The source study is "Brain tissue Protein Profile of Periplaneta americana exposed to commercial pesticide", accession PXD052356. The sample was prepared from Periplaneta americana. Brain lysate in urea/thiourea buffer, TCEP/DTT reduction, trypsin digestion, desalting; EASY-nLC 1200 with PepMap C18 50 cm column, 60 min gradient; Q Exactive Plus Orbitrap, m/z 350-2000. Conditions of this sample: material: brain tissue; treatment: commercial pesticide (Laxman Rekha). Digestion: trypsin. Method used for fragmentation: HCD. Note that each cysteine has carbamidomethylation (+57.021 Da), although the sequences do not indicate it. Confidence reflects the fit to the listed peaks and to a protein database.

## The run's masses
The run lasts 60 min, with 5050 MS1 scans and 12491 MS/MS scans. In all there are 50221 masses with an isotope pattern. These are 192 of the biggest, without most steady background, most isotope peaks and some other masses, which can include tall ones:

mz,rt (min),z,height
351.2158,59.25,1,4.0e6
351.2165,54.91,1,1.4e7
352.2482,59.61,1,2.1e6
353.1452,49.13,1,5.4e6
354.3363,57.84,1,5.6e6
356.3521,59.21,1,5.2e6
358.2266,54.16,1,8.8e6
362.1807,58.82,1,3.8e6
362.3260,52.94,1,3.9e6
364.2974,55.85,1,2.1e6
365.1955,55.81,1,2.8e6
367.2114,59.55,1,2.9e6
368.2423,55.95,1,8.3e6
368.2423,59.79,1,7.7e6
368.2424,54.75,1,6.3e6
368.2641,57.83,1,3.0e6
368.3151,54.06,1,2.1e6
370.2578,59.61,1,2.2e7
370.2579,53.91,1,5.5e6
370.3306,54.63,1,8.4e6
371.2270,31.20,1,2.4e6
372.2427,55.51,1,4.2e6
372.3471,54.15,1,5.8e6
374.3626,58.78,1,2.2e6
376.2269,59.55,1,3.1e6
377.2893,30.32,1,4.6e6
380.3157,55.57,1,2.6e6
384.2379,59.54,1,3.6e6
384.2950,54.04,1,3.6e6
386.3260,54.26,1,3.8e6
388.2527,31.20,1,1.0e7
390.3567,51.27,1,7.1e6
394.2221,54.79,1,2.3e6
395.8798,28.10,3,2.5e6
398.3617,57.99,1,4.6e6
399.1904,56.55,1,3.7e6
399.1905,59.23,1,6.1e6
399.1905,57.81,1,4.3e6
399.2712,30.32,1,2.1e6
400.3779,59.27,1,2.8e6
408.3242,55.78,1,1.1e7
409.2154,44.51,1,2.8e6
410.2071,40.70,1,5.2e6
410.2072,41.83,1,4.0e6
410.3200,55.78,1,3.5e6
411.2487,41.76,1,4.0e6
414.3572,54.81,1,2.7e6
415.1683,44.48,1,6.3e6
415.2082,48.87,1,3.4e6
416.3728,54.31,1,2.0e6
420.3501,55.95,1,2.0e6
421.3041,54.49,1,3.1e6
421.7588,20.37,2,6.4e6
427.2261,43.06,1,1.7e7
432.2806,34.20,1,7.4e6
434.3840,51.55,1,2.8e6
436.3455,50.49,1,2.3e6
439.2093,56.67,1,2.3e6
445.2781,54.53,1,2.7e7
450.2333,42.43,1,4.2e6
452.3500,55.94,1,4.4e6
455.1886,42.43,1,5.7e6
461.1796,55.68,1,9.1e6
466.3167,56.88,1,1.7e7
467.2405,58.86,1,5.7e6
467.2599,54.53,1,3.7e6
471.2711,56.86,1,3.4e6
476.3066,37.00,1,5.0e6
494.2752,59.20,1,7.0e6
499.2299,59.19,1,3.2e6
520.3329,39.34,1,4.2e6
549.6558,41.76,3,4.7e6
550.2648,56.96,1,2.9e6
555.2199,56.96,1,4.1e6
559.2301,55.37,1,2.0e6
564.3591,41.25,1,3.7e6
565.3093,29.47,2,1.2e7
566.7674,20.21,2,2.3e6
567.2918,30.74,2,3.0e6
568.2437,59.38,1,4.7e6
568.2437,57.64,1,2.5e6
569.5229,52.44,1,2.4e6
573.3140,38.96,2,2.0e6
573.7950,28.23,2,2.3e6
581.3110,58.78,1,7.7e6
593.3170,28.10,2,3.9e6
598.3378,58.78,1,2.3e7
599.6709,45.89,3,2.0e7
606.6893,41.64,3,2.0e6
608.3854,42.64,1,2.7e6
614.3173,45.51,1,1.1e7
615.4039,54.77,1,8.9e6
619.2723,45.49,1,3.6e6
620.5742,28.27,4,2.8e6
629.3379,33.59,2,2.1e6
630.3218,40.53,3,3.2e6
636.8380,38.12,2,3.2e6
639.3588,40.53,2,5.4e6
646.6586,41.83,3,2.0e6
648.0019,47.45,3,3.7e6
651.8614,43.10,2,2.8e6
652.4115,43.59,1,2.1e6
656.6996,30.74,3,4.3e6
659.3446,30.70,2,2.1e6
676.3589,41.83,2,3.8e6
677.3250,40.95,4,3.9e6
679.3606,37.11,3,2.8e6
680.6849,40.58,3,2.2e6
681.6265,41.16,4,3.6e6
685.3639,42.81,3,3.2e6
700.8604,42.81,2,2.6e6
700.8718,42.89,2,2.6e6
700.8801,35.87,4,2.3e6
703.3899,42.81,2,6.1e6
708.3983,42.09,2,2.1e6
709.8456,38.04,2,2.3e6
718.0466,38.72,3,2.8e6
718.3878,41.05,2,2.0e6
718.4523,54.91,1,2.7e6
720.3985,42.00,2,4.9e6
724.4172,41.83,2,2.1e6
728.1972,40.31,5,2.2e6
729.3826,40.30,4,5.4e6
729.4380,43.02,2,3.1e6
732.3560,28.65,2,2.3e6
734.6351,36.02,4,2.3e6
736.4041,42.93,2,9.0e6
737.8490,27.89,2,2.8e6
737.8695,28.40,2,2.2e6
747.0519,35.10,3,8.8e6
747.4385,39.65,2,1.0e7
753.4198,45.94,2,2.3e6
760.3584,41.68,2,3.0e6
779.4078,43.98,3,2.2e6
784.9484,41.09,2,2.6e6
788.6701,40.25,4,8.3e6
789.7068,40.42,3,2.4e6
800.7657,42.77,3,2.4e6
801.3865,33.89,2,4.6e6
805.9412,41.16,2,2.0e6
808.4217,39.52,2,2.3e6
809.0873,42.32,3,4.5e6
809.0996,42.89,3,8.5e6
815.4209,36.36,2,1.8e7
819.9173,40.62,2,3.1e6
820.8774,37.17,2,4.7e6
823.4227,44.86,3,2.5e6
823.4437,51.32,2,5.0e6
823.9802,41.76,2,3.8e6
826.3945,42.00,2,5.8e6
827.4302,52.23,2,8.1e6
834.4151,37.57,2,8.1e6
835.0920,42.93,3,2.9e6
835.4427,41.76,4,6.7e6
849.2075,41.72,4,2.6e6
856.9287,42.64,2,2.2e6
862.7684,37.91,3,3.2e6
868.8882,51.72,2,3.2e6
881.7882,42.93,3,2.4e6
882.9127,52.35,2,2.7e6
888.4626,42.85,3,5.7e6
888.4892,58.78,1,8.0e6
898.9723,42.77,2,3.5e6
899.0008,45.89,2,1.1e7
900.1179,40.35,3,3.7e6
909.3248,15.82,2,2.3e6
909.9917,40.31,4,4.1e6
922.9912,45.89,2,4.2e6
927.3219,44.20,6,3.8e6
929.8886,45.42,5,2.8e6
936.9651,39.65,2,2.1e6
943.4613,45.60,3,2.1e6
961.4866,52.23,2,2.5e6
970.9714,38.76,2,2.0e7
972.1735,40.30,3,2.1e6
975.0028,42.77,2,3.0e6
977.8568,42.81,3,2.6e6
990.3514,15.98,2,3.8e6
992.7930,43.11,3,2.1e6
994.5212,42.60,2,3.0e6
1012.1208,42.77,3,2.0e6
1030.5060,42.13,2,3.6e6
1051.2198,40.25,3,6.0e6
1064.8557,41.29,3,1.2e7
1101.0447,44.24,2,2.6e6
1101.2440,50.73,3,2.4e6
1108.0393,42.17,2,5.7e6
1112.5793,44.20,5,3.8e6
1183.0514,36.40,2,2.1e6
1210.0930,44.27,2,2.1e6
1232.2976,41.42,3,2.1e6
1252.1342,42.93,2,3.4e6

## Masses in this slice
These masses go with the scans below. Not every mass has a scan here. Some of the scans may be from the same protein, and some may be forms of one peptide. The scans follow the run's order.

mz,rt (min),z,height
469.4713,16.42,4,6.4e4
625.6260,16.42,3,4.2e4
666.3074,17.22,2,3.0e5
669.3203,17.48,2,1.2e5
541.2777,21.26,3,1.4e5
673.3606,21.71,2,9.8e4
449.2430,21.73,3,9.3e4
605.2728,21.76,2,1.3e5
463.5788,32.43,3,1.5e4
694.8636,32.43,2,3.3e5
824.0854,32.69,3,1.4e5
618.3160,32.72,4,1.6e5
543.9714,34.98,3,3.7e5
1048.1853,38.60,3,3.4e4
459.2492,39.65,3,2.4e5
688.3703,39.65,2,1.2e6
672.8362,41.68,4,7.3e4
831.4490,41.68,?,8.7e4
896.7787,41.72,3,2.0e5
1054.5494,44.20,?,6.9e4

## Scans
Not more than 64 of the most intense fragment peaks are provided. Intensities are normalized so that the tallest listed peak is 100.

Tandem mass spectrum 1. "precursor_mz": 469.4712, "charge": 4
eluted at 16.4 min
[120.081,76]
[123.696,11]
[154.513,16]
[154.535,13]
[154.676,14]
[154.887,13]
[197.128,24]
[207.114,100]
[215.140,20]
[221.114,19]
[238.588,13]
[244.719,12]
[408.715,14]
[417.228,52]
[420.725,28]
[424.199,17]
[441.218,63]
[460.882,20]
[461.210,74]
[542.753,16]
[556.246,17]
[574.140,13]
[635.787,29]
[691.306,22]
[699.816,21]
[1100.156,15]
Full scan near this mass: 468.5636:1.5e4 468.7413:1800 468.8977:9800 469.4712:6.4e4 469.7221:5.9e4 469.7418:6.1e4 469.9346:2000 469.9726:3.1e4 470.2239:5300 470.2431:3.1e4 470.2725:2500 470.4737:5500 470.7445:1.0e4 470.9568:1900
Peaks accounted for: 120.08 = immonium F; 441.22 = y3; 635.79 = y10^2; 420.73 = y6^2; 691.31 = y11-NH3^2; 699.82 = y11^2; 215.14 = a2; 221.11 = y3^2; 424.20 = y10^3; 556.25 = y4; 542.75 = y8^2
Leading candidate: ELSFQGEEDRKN[+0.9840]HER, 90%

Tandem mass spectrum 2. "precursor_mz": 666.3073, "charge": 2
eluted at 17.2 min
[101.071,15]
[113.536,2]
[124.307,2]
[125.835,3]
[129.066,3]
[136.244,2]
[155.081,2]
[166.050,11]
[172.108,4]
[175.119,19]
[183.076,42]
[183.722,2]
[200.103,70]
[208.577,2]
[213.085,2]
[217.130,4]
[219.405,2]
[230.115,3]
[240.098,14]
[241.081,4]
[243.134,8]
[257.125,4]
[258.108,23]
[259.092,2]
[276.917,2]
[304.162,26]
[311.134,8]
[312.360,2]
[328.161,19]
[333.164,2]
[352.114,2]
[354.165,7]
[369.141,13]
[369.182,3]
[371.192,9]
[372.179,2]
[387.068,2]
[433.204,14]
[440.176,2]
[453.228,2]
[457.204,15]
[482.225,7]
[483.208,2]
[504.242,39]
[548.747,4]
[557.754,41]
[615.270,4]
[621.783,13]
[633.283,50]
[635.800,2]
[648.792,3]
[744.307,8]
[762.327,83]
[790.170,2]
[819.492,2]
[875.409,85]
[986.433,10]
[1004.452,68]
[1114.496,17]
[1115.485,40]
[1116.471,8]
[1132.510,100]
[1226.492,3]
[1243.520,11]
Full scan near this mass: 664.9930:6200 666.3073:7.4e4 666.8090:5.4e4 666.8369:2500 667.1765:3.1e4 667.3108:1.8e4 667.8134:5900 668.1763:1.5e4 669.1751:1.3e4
Peaks accounted for: 1132.51 = y9; 875.41 = y7; 762.33 = y6; 200.10 = b2; 1004.45 = y8; 633.28 = y5; 183.08 = b2-NH3; 557.75 = y9-H2O^2; 1115.49 = y9-NH3; 504.24 = y4; 304.16 = y2; 258.11 = internal QE; 328.16 = b3; 175.12 = y1; 1114.50 = y9-H2O; 101.07 = immonium Q; 457.20 = b4; 433.20 = y3; 240.10 = internal QE-H2O; 621.78 = y10-H2O^2; 986.43 = y8-H2O; 371.19 = internal QEL; 243.13 = internal EL; 311.13 = b3-NH3; 354.17 = internal ELE-H2O; 172.11 = a2; 615.27 = y5-H2O; 241.08 = internal EE-H2O; 257.13 = internal QQ; 230.12 = internal QE-CO; 440.18 = b4-NH3; 259.09 = internal EE; 372.18 = internal ELE
Leading candidate: AQQELEEAEER, 99%

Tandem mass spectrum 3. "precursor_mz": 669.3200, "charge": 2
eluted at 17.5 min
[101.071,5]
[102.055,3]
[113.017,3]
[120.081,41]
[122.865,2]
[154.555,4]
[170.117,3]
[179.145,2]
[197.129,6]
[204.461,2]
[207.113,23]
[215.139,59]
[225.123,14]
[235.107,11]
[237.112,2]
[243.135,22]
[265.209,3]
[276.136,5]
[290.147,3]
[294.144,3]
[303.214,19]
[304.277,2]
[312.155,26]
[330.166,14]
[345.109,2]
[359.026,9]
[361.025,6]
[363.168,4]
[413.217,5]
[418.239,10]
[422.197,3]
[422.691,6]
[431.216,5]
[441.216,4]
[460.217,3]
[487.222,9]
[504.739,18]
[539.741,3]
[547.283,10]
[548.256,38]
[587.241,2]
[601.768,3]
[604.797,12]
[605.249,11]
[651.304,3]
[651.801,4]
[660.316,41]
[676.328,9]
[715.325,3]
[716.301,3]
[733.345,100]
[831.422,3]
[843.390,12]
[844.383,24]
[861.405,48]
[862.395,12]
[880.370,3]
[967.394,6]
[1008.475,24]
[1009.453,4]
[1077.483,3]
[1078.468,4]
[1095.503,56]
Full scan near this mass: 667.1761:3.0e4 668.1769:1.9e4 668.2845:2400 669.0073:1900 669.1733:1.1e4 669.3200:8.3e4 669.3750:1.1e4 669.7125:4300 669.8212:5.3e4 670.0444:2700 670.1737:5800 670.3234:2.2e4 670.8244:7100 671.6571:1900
Peaks accounted for: 733.35 = y6; 215.14 = a2; 1095.50 = y9; 861.41 = y7; 660.32 = precursor-H2O^2; 120.08 = immonium F; 548.26 = y9^2; 312.16 = b3-H2O; 844.38 = y7-NH3; 1008.48 = y8; 207.11 = internal SF-CO; 243.14 = b2; 303.21 = y2; 504.74 = y8^2; 330.17 = b3; 225.12 = b2-H2O; 604.80 = y10^2; 843.39 = y7-H2O; 235.11 = internal SF; 547.28 = y4; 418.24 = y3; 676.33 = y5; 422.69 = y7-NH3^2; 276.14 = internal FQ; 101.07 = immonium Q; 1078.47 = y9-NH3; 363.17 = internal SFQ; 539.74 = y9-NH3^2; 102.06 = a1; 422.20 = y7-H2O^2; 1077.48 = y9-H2O
Leading candidate: ELSFQGEEDRK, 99%

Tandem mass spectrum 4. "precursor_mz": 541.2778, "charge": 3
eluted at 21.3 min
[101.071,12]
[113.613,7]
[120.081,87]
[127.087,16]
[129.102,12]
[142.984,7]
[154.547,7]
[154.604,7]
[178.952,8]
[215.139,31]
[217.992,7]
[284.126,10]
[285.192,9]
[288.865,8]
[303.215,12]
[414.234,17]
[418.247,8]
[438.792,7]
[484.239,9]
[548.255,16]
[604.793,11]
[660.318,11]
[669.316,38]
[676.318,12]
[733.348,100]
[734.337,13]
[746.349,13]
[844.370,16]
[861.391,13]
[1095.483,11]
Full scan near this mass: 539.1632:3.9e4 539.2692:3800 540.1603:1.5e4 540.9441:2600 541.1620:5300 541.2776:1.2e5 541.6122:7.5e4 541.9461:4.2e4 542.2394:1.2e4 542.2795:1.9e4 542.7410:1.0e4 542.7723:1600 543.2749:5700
Compared with scan 3, the neutral mass is about 284.19 Da heavier. Recurring here: scan 3's y2, y3, y5, y6, y7, y9^2 and y10^2.
Peaks accounted for: 733.35 = y6; 120.08 = immonium F; 669.32 = y11^2; 414.23 = b3; 844.37 = y7-NH3; 548.26 = y9^2; 746.35 = y12-NH3^2; 861.39 = y7; 101.07 = immonium Q; 303.22 = y2; 676.32 = y5; 129.10 = y1-H2O; 660.32 = b11^2; 604.79 = y10^2; 285.19 = b2; 418.25 = y3
Leading candidate: IK[+43.0058]ELSFQGEEDRK, 80%; [+43.0058]-IKELSFQGEEDRK, 10%
Positional isomers that this scan does not fully resolve.

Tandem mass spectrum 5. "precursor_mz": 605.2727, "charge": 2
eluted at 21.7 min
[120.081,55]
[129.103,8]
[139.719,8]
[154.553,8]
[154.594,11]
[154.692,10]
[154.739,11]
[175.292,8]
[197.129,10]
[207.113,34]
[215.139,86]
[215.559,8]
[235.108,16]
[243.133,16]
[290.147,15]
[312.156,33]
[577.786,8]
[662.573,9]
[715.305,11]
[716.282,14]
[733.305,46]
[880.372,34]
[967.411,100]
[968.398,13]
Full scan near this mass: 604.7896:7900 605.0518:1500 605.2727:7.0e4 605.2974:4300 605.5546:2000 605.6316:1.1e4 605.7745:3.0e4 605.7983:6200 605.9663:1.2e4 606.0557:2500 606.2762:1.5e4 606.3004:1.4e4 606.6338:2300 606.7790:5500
Against scan 3, the neutral mass is about 128.09 Da lighter. The peaks in common include that scan's b2. Shifted by that mass: scan 3's y3 to 290.15 (y2 here), y7 to 733.31 (y6 here), y8 to 880.37 (y7 here), y9 to 967.41 (y8 here).
Peaks accounted for: 967.41 = y8; 215.14 = a2; 120.08 = immonium F; 733.31 = y6; 880.37 = y7; 207.11 = internal SF-CO; 312.16 = b3-H2O; 243.13 = b2; 235.11 = internal SF; 290.15 = y2; 716.28 = y6-NH3; 715.31 = y6-H2O
Leading candidate: ELSFQGEEDR, 90%

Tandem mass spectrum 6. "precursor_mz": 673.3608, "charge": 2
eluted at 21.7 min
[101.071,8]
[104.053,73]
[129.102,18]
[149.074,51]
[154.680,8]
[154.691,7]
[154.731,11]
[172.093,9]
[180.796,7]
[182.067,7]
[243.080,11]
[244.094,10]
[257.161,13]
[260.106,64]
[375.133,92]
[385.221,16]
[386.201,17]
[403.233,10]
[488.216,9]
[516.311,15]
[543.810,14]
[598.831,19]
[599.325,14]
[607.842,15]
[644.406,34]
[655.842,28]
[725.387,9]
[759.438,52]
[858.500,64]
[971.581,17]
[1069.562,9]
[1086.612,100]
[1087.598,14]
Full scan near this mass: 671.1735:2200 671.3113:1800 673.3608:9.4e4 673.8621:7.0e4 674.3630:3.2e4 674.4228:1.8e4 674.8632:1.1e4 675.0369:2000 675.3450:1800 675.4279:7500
Peaks accounted for: 1086.61 = y9; 375.13 = b3; 104.05 = immonium M; 260.11 = b2; 858.50 = y7; 759.44 = y6; 644.41 = y5; 598.83 = y10-H2O^2; 129.10 = y1-H2O; 971.58 = y8; 386.20 = y3-NH3; 385.22 = y3-H2O; 516.31 = y4; 607.84 = y10^2; 543.81 = y9^2; 599.33 = y10-NH3^2; 257.16 = y2-H2O; 243.08 = b2-NH3; 403.23 = y3; 244.09 = internal QD; 488.22 = b4; 101.07 = immonium Q
Leading candidate: MQDLVDKLQQK, 99%

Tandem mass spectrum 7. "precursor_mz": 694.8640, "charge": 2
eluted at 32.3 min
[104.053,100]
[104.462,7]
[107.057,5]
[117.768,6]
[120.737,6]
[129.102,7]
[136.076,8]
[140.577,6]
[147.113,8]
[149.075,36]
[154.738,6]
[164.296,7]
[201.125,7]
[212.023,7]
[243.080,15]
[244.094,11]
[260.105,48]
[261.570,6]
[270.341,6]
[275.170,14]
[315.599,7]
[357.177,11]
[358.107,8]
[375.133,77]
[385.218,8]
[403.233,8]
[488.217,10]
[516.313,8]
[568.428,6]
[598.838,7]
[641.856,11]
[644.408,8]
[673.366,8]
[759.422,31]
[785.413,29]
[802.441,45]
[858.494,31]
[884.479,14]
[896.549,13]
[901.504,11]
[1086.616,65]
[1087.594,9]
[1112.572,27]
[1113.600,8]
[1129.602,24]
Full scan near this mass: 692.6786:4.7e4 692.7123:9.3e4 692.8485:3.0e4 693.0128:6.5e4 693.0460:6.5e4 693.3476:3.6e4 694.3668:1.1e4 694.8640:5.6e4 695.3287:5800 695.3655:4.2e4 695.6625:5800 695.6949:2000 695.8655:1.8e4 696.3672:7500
Relative to scan 6, the neutral mass is about 43.01 Da heavier. The peaks in common include that scan's b2, b3, b4, y3 and y4. Shifted by that mass: scan 6's y6 to 802.44, y7 to 901.50, y9 to 1129.60.
Peaks accounted for: 104.05 = immonium M; 375.13 = b3; 260.11 = b2; 802.44 = y6; 785.41 = y6-NH3; 1129.60 = y9; 243.08 = b2-NH3; 884.48 = y7-NH3; 275.17 = y2; 901.50 = y7; 244.09 = internal QD; 357.18 = internal QDL; 488.22 = b4; 516.31 = y4; 403.23 = y3; 385.22 = y3-H2O; 147.11 = y1; 358.11 = b3-NH3; 129.10 = y1-H2O
Leading candidate: MQDLVDK[+43.0058]LQQK, 85%; something else, 15%

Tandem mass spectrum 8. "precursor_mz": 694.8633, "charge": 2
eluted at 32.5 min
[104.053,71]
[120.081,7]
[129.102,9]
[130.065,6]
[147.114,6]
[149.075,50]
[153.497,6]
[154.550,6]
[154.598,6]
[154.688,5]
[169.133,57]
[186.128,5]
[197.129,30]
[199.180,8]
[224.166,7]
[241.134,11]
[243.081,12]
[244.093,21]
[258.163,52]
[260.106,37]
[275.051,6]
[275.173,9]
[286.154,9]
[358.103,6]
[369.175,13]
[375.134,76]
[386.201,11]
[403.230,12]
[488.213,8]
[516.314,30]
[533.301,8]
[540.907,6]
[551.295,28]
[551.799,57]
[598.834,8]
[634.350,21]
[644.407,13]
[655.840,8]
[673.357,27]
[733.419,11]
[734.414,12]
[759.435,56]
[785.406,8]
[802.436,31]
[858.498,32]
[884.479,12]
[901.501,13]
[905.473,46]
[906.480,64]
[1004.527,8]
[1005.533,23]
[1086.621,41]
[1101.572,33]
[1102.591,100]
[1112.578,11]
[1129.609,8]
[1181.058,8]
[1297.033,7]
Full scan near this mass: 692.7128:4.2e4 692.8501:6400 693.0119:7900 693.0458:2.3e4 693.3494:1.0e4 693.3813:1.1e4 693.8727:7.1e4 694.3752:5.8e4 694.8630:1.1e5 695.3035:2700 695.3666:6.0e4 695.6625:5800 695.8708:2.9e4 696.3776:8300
Same precursor as scan 7 and at about the same time. Recurring here: that scan's b4, y1, y2, y3, y4, y6, y7 and y9.
Peaks accounted for: 375.13 = b3; 104.05 = immonium M; 260.11 = b2; 802.44 = y6; 516.31 = y4; 901.50 = y7; 243.08 = b2-NH3; 403.23 = y3; 884.48 = y7-NH3; 1112.58 = y9-NH3; 386.20 = y3-NH3; 275.17 = y2; 129.10 = y1-H2O; 1129.61 = y9; 785.41 = y6-NH3; 488.21 = b4; 147.11 = y1; 358.10 = b3-NH3
Leading candidate: MQDLVDK[+43.0058]LQQK, 80%; something else, 20%

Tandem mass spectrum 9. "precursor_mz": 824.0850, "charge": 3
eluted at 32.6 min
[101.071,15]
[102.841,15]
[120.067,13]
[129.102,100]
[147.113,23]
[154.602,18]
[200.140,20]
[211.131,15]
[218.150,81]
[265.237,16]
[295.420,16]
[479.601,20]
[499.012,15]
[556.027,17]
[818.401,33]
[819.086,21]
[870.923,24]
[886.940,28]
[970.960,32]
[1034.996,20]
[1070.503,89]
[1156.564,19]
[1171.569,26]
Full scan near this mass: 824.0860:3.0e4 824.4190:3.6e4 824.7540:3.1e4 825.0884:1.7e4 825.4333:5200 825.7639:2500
Peaks accounted for: 129.10 = y1-H2O; 1070.50 = b19^2; 218.15 = y2; 818.40 = precursor-NH3^3; 970.96 = b17^2; 886.94 = y16^2; 1171.57 = y21^2; 870.92 = b15^2; 147.11 = y1; 1035.00 = b18^2; 200.14 = b2; 1156.56 = b10; 101.07 = immonium Q
Leading candidate: KAQQELEEAEERADLAEQAIAK, 90%

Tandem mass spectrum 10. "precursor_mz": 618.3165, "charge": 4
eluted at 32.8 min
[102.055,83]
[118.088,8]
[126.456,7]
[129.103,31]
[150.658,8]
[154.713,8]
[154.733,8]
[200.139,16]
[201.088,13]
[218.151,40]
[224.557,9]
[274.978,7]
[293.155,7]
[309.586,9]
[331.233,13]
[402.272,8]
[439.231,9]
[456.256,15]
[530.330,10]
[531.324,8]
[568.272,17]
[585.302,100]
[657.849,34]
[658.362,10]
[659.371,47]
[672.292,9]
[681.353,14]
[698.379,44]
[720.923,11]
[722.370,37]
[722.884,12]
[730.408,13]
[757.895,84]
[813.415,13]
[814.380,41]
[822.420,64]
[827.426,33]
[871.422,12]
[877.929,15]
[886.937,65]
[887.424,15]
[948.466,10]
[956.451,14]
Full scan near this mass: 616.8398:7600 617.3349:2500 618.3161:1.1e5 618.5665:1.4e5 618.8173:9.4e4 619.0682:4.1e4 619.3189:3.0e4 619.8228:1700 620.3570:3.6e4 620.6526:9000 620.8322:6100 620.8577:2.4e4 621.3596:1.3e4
Same neutral mass as scan 9, at another charge and at about the same time. Recurring here: that scan's b2, y2 and y16^2.
Peaks accounted for: 585.30 = b5; 757.90 = y14^2; 102.06 = immonium E; 886.94 = y16^2; 822.42 = y15^2; 659.37 = y6; 698.38 = b6; 814.38 = b14^2; 218.15 = y2; 722.37 = y13^2; 657.85 = y12^2; 827.43 = b7; 129.10 = y1-H2O; 568.27 = b5-NH3; 200.14 = b2; 456.26 = b4; 877.93 = y16-H2O^2; 681.35 = b6-NH3; 813.42 = y15-H2O^2; 730.41 = y7; 201.09 = internal EA; 331.23 = y3; 530.33 = y5; 439.23 = b4-NH3; 402.27 = y4; 293.16 = b5^2
Leading candidate: KAQQELEEAEERADLAEQAIAK, 99%

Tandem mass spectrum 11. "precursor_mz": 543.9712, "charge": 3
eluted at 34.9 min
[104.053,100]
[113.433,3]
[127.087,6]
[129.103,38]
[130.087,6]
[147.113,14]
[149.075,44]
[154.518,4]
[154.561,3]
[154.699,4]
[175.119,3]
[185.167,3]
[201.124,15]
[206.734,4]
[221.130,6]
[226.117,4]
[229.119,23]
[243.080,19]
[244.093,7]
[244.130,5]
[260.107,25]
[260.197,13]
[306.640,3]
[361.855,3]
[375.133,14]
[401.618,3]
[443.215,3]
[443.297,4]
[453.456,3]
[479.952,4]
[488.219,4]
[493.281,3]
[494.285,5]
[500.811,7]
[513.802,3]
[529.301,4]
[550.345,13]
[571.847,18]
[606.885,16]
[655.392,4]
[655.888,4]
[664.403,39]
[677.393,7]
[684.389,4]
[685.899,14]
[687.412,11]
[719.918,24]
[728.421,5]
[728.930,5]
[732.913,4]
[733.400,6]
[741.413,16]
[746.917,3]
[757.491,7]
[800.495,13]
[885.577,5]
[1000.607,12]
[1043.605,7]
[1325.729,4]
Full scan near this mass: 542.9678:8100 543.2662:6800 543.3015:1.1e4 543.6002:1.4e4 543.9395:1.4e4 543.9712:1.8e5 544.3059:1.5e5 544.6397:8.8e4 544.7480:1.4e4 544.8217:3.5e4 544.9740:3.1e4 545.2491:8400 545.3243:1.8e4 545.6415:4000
Peaks accounted for: none made
Leading candidate: unidentified

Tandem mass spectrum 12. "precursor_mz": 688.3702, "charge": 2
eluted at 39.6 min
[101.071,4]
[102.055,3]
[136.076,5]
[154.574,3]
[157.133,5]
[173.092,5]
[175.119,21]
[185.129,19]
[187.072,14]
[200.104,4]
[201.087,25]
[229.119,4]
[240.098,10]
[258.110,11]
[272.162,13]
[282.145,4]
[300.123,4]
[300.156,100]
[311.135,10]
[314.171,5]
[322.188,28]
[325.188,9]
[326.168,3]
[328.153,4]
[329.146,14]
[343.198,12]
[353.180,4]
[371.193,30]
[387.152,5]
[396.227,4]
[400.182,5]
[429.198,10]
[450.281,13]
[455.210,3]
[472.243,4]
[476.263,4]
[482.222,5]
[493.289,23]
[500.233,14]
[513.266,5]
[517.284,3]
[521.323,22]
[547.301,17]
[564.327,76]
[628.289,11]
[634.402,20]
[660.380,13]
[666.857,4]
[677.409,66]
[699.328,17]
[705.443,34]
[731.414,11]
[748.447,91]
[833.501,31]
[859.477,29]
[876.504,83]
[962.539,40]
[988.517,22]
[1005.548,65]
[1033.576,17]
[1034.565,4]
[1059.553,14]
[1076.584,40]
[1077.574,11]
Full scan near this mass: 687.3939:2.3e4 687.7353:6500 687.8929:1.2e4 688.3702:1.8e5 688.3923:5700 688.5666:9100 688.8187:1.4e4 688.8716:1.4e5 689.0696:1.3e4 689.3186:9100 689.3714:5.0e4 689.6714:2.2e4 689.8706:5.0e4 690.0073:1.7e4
Peaks accounted for: 300.16 = b3; 748.45 = y6; 876.50 = y7; 564.33 = y4; 677.41 = y5; 1005.55 = y8; 1076.58 = y9; 371.19 = b4; 859.48 = y7-NH3; 322.19 = y2; 201.09 = internal AE; 493.29 = y3; 988.52 = y8-NH3; 175.12 = y1; 185.13 = internal LA; 699.33 = b7; 547.30 = y4-NH3; 187.07 = b2; 1059.55 = y9-NH3; 329.15 = internal AEQ; 500.23 = b5; 272.16 = a3; 660.38 = y5-NH3; 343.20 = a4; 258.11 = internal EQ; 628.29 = b6; 731.41 = y6-NH3; 311.14 = internal AEQ-H2O; 429.20 = internal DLAE; 240.10 = internal EQ-H2O; 173.09 = internal AE-CO; 482.22 = b5-H2O; 314.17 = internal LAE; 400.18 = internal AEQA; 157.13 = internal LA-CO; 472.24 = a5; 229.12 = internal DL; 101.07 = immonium Q; 353.18 = b4-H2O; 476.26 = y3-NH3; 282.15 = b3-H2O; 200.10 = internal QA; 102.06 = immonium E
Leading candidate: ADLAEQAIAK[+43.0058]FR, 90%

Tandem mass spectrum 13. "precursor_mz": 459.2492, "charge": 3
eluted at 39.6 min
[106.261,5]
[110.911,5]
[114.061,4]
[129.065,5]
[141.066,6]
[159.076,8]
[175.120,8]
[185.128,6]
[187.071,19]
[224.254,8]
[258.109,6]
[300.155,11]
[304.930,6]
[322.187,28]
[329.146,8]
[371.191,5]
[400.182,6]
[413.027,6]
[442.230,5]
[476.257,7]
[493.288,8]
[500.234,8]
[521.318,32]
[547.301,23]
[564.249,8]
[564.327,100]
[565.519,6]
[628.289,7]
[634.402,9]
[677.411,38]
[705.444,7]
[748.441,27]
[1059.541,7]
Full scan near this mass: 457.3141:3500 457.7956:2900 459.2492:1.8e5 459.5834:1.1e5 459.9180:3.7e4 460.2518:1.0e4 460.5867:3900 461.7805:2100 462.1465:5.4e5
Same neutral mass as scan 12, in a different charge state and at about the same time. Shared peaks include scan 12's b5, b6, y1, y2, y3, y4, y5 and y6.
Peaks accounted for: 564.33 = y4; 677.41 = y5; 322.19 = y2; 748.44 = y6; 547.30 = y4-NH3; 187.07 = b2; 300.16 = b3; 329.15 = internal AEQ; 493.29 = y3; 500.23 = b5; 175.12 = y1; 159.08 = a2; 476.26 = y3-NH3; 1059.54 = y9-NH3; 628.29 = b6; 258.11 = internal EQ; 400.18 = internal AEQA; 185.13 = internal LA; 442.23 = internal LAEQ; 371.19 = b4
Leading candidate: ADLAEQAIAK[+43.0058]FR, 90%

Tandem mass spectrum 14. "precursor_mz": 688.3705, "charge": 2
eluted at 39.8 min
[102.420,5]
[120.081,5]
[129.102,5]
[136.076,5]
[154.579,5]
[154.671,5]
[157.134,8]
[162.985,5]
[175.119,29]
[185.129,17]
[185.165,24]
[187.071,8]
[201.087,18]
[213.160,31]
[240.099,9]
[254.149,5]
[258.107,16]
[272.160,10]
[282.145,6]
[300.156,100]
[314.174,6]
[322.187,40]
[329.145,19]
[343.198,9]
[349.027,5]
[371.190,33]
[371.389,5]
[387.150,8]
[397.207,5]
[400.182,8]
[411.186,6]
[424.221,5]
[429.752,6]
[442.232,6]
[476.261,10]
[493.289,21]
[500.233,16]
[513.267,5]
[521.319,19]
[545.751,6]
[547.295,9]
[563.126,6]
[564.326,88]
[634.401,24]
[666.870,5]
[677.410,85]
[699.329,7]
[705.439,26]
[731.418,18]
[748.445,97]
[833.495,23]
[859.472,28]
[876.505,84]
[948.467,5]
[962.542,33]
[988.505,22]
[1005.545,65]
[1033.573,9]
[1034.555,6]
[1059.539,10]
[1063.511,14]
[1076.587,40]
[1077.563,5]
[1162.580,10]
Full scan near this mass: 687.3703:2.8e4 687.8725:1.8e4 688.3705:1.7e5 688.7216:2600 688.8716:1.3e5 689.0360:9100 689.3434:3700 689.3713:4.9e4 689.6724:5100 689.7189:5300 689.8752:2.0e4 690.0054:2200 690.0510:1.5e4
The same precursor as scan 12 and at about the same time. The peaks in common include scan 12's y2, y3, y4, y5, y6, y7, y8 and y9.
Peaks accounted for: 300.16 = b3; 748.45 = y6; 564.33 = y4; 677.41 = y5; 876.51 = y7; 1005.55 = y8; 322.19 = y2; 1076.59 = y9; 371.19 = b4; 175.12 = y1; 859.47 = y7-NH3; 493.29 = y3; 329.15 = internal AEQ; 731.42 = y6-NH3; 201.09 = internal AE; 185.13 = internal LA; 500.23 = b5; 258.11 = internal EQ; 476.26 = y3-NH3; 272.16 = a3; 547.30 = y4-NH3; 343.20 = a4; 240.10 = internal EQ-H2O; 400.18 = internal AEQA; 157.13 = internal LA-CO; 187.07 = b2; 699.33 = b7; 442.23 = internal LAEQ; 282.15 = b3-H2O; 120.08 = immonium F
Leading candidate: ADLAEQAIAK[+43.0058]FR, 90%

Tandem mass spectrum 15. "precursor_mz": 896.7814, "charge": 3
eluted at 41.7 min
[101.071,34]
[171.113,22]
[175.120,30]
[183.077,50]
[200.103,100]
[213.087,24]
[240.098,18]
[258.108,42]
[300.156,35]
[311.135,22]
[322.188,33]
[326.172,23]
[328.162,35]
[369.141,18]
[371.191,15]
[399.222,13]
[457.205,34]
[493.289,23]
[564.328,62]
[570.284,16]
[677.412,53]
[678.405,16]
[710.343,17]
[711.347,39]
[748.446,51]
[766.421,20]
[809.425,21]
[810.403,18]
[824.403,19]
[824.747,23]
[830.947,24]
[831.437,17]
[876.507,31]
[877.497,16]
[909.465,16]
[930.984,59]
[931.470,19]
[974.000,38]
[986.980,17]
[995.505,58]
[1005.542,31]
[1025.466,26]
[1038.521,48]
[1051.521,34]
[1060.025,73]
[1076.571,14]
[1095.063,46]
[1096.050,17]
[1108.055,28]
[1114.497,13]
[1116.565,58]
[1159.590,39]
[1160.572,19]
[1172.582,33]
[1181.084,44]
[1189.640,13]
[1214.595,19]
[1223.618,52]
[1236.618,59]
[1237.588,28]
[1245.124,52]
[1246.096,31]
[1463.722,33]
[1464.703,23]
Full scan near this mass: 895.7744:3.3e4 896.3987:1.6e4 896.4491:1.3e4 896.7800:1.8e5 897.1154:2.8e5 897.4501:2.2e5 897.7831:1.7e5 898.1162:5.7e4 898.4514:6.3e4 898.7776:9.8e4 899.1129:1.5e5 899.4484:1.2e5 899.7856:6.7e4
Compared with scan 14, the neutral mass is about 1312.60 Da heavier. Recurring here: that scan's y1, y2, y3, y4, y5, y6, y7 and y8.
Peaks accounted for: 200.10 = b2; 1060.03 = y18^2; 564.33 = y4; 930.98 = y16^2; 1116.57 = y19^2; 995.51 = y17^2; 677.41 = y5; 1245.12 = y21^2; 748.45 = y6; 183.08 = b2-NH3; 1181.08 = y20^2; 258.11 = internal QE; 300.16 = internal ADL; 328.16 = b3; 1051.52 = y18-NH3^2; 457.21 = b4; 101.07 = immonium Q; 322.19 = y2; 1172.58 = y20-NH3^2; 1005.54 = y8; 876.51 = y7; 175.12 = y1; 1108.06 = y19-NH3^2; 830.95 = y14^2; 493.29 = y3; 311.14 = b3-NH3; 766.42 = y13^2; 240.10 = internal QE-H2O; 570.28 = b5; 371.19 = internal QEL
Leading candidate: AQQELEEAEERADLAEQAIAK[+43.0058]FR, 90%

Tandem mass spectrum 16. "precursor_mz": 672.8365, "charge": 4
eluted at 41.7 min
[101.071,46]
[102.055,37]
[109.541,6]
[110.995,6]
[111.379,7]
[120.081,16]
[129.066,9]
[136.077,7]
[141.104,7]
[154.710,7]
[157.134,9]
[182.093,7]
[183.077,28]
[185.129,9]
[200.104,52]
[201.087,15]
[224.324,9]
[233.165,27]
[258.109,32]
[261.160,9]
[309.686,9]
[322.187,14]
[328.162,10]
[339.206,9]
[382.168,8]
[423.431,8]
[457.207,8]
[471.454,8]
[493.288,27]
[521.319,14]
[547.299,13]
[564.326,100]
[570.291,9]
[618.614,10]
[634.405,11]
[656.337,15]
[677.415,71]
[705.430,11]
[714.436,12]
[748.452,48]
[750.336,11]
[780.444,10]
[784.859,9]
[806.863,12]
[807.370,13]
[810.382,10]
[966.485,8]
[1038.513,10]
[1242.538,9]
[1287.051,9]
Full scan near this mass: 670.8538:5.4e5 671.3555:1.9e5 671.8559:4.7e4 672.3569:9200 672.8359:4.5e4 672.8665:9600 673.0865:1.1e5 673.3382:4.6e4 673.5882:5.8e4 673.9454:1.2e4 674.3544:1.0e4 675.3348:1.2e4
Same neutral mass as scan 15, in a different charge state and at about the same time. Recurring here: that scan's b3, b4, b5, y2, y3, y4, y5 and y6.
Peaks accounted for: 564.33 = y4; 677.42 = y5; 200.10 = b2; 748.45 = y6; 101.07 = immonium Q; 102.06 = immonium E; 258.11 = internal QE; 183.08 = b2-NH3; 493.29 = y3; 120.08 = immonium F; 201.09 = internal EA; 322.19 = y2; 547.30 = y4-NH3; 750.34 = b13^2; 328.16 = b3; 570.29 = b5; 339.21 = y5^2; 157.13 = internal LA-CO; 185.13 = internal LA; 457.21 = b4; 182.09 = b2-H2O
Leading candidate: AQQELEEAEERADLAEQAIAK[+43.0058]FR, 90%

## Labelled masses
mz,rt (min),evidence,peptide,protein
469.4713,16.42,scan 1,ELSFQGEEDRKN[+0.9840]HER,"Myosin heavy chain, muscle (A0ABQ8SHU0)"
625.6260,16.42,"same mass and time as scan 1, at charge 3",ELSFQGEEDRKN[+0.9840]HER,"Myosin heavy chain, muscle (A0ABQ8SHU0)"
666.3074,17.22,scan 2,AQQELEEAEER,"Myosin heavy chain, muscle (A0ABQ8SHU0)"
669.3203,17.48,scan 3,ELSFQGEEDRK,"Myosin heavy chain, muscle (A0ABQ8SHU0)"
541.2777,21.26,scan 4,IK[+43.0058]ELSFQGEEDRK (site uncertain),"Myosin heavy chain, muscle (A0ABQ8SHU0)"
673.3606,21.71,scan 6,MQDLVDKLQQK,"Myosin heavy chain, muscle (A0ABQ8SHU0)"
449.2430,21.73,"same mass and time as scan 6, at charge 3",MQDLVDKLQQK,"Myosin heavy chain, muscle (A0ABQ8SHU0)"
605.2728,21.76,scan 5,ELSFQGEEDR,"Myosin heavy chain, muscle (A0ABQ8SHU0)"
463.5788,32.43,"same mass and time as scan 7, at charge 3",MQDLVDK[+43.0058]LQQK,"Myosin heavy chain, muscle (A0ABQ8SHU0)"
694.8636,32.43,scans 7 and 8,MQDLVDK[+43.0058]LQQK,"Myosin heavy chain, muscle (A0ABQ8SHU0)"
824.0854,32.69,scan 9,KAQQELEEAEERADLAEQAIAK,"Myosin heavy chain, muscle (A0ABQ8SHU0)"
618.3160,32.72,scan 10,KAQQELEEAEERADLAEQAIAK,"Myosin heavy chain, muscle (A0ABQ8SHU0)"
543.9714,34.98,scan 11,unlabelled,-
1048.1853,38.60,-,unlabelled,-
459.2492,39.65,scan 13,ADLAEQAIAK[+43.0058]FR,"Myosin heavy chain, muscle (A0ABQ8SHU0)"
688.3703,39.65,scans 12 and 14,ADLAEQAIAK[+43.0058]FR,"Myosin heavy chain, muscle (A0ABQ8SHU0)"
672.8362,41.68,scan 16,AQQELEEAEERADLAEQAIAK[+43.0058]FR,"Myosin heavy chain, muscle (A0ABQ8SHU0)"
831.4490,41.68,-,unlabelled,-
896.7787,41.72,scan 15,AQQELEEAEERADLAEQAIAK[+43.0058]FR,"Myosin heavy chain, muscle (A0ABQ8SHU0)"
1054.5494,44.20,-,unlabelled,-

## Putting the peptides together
- Scans 1, 2, 3, 4, 5, 6, 7, 9, 10, 12, 13, 14, 15 and 16: 9 peptides of Myosin heavy chain, muscle (ANN_16030, A0ABQ8SHU0). These scans cover residues 2531-2558 and 2582-2605 of its 2648 residues. Scan 8 may belong here too.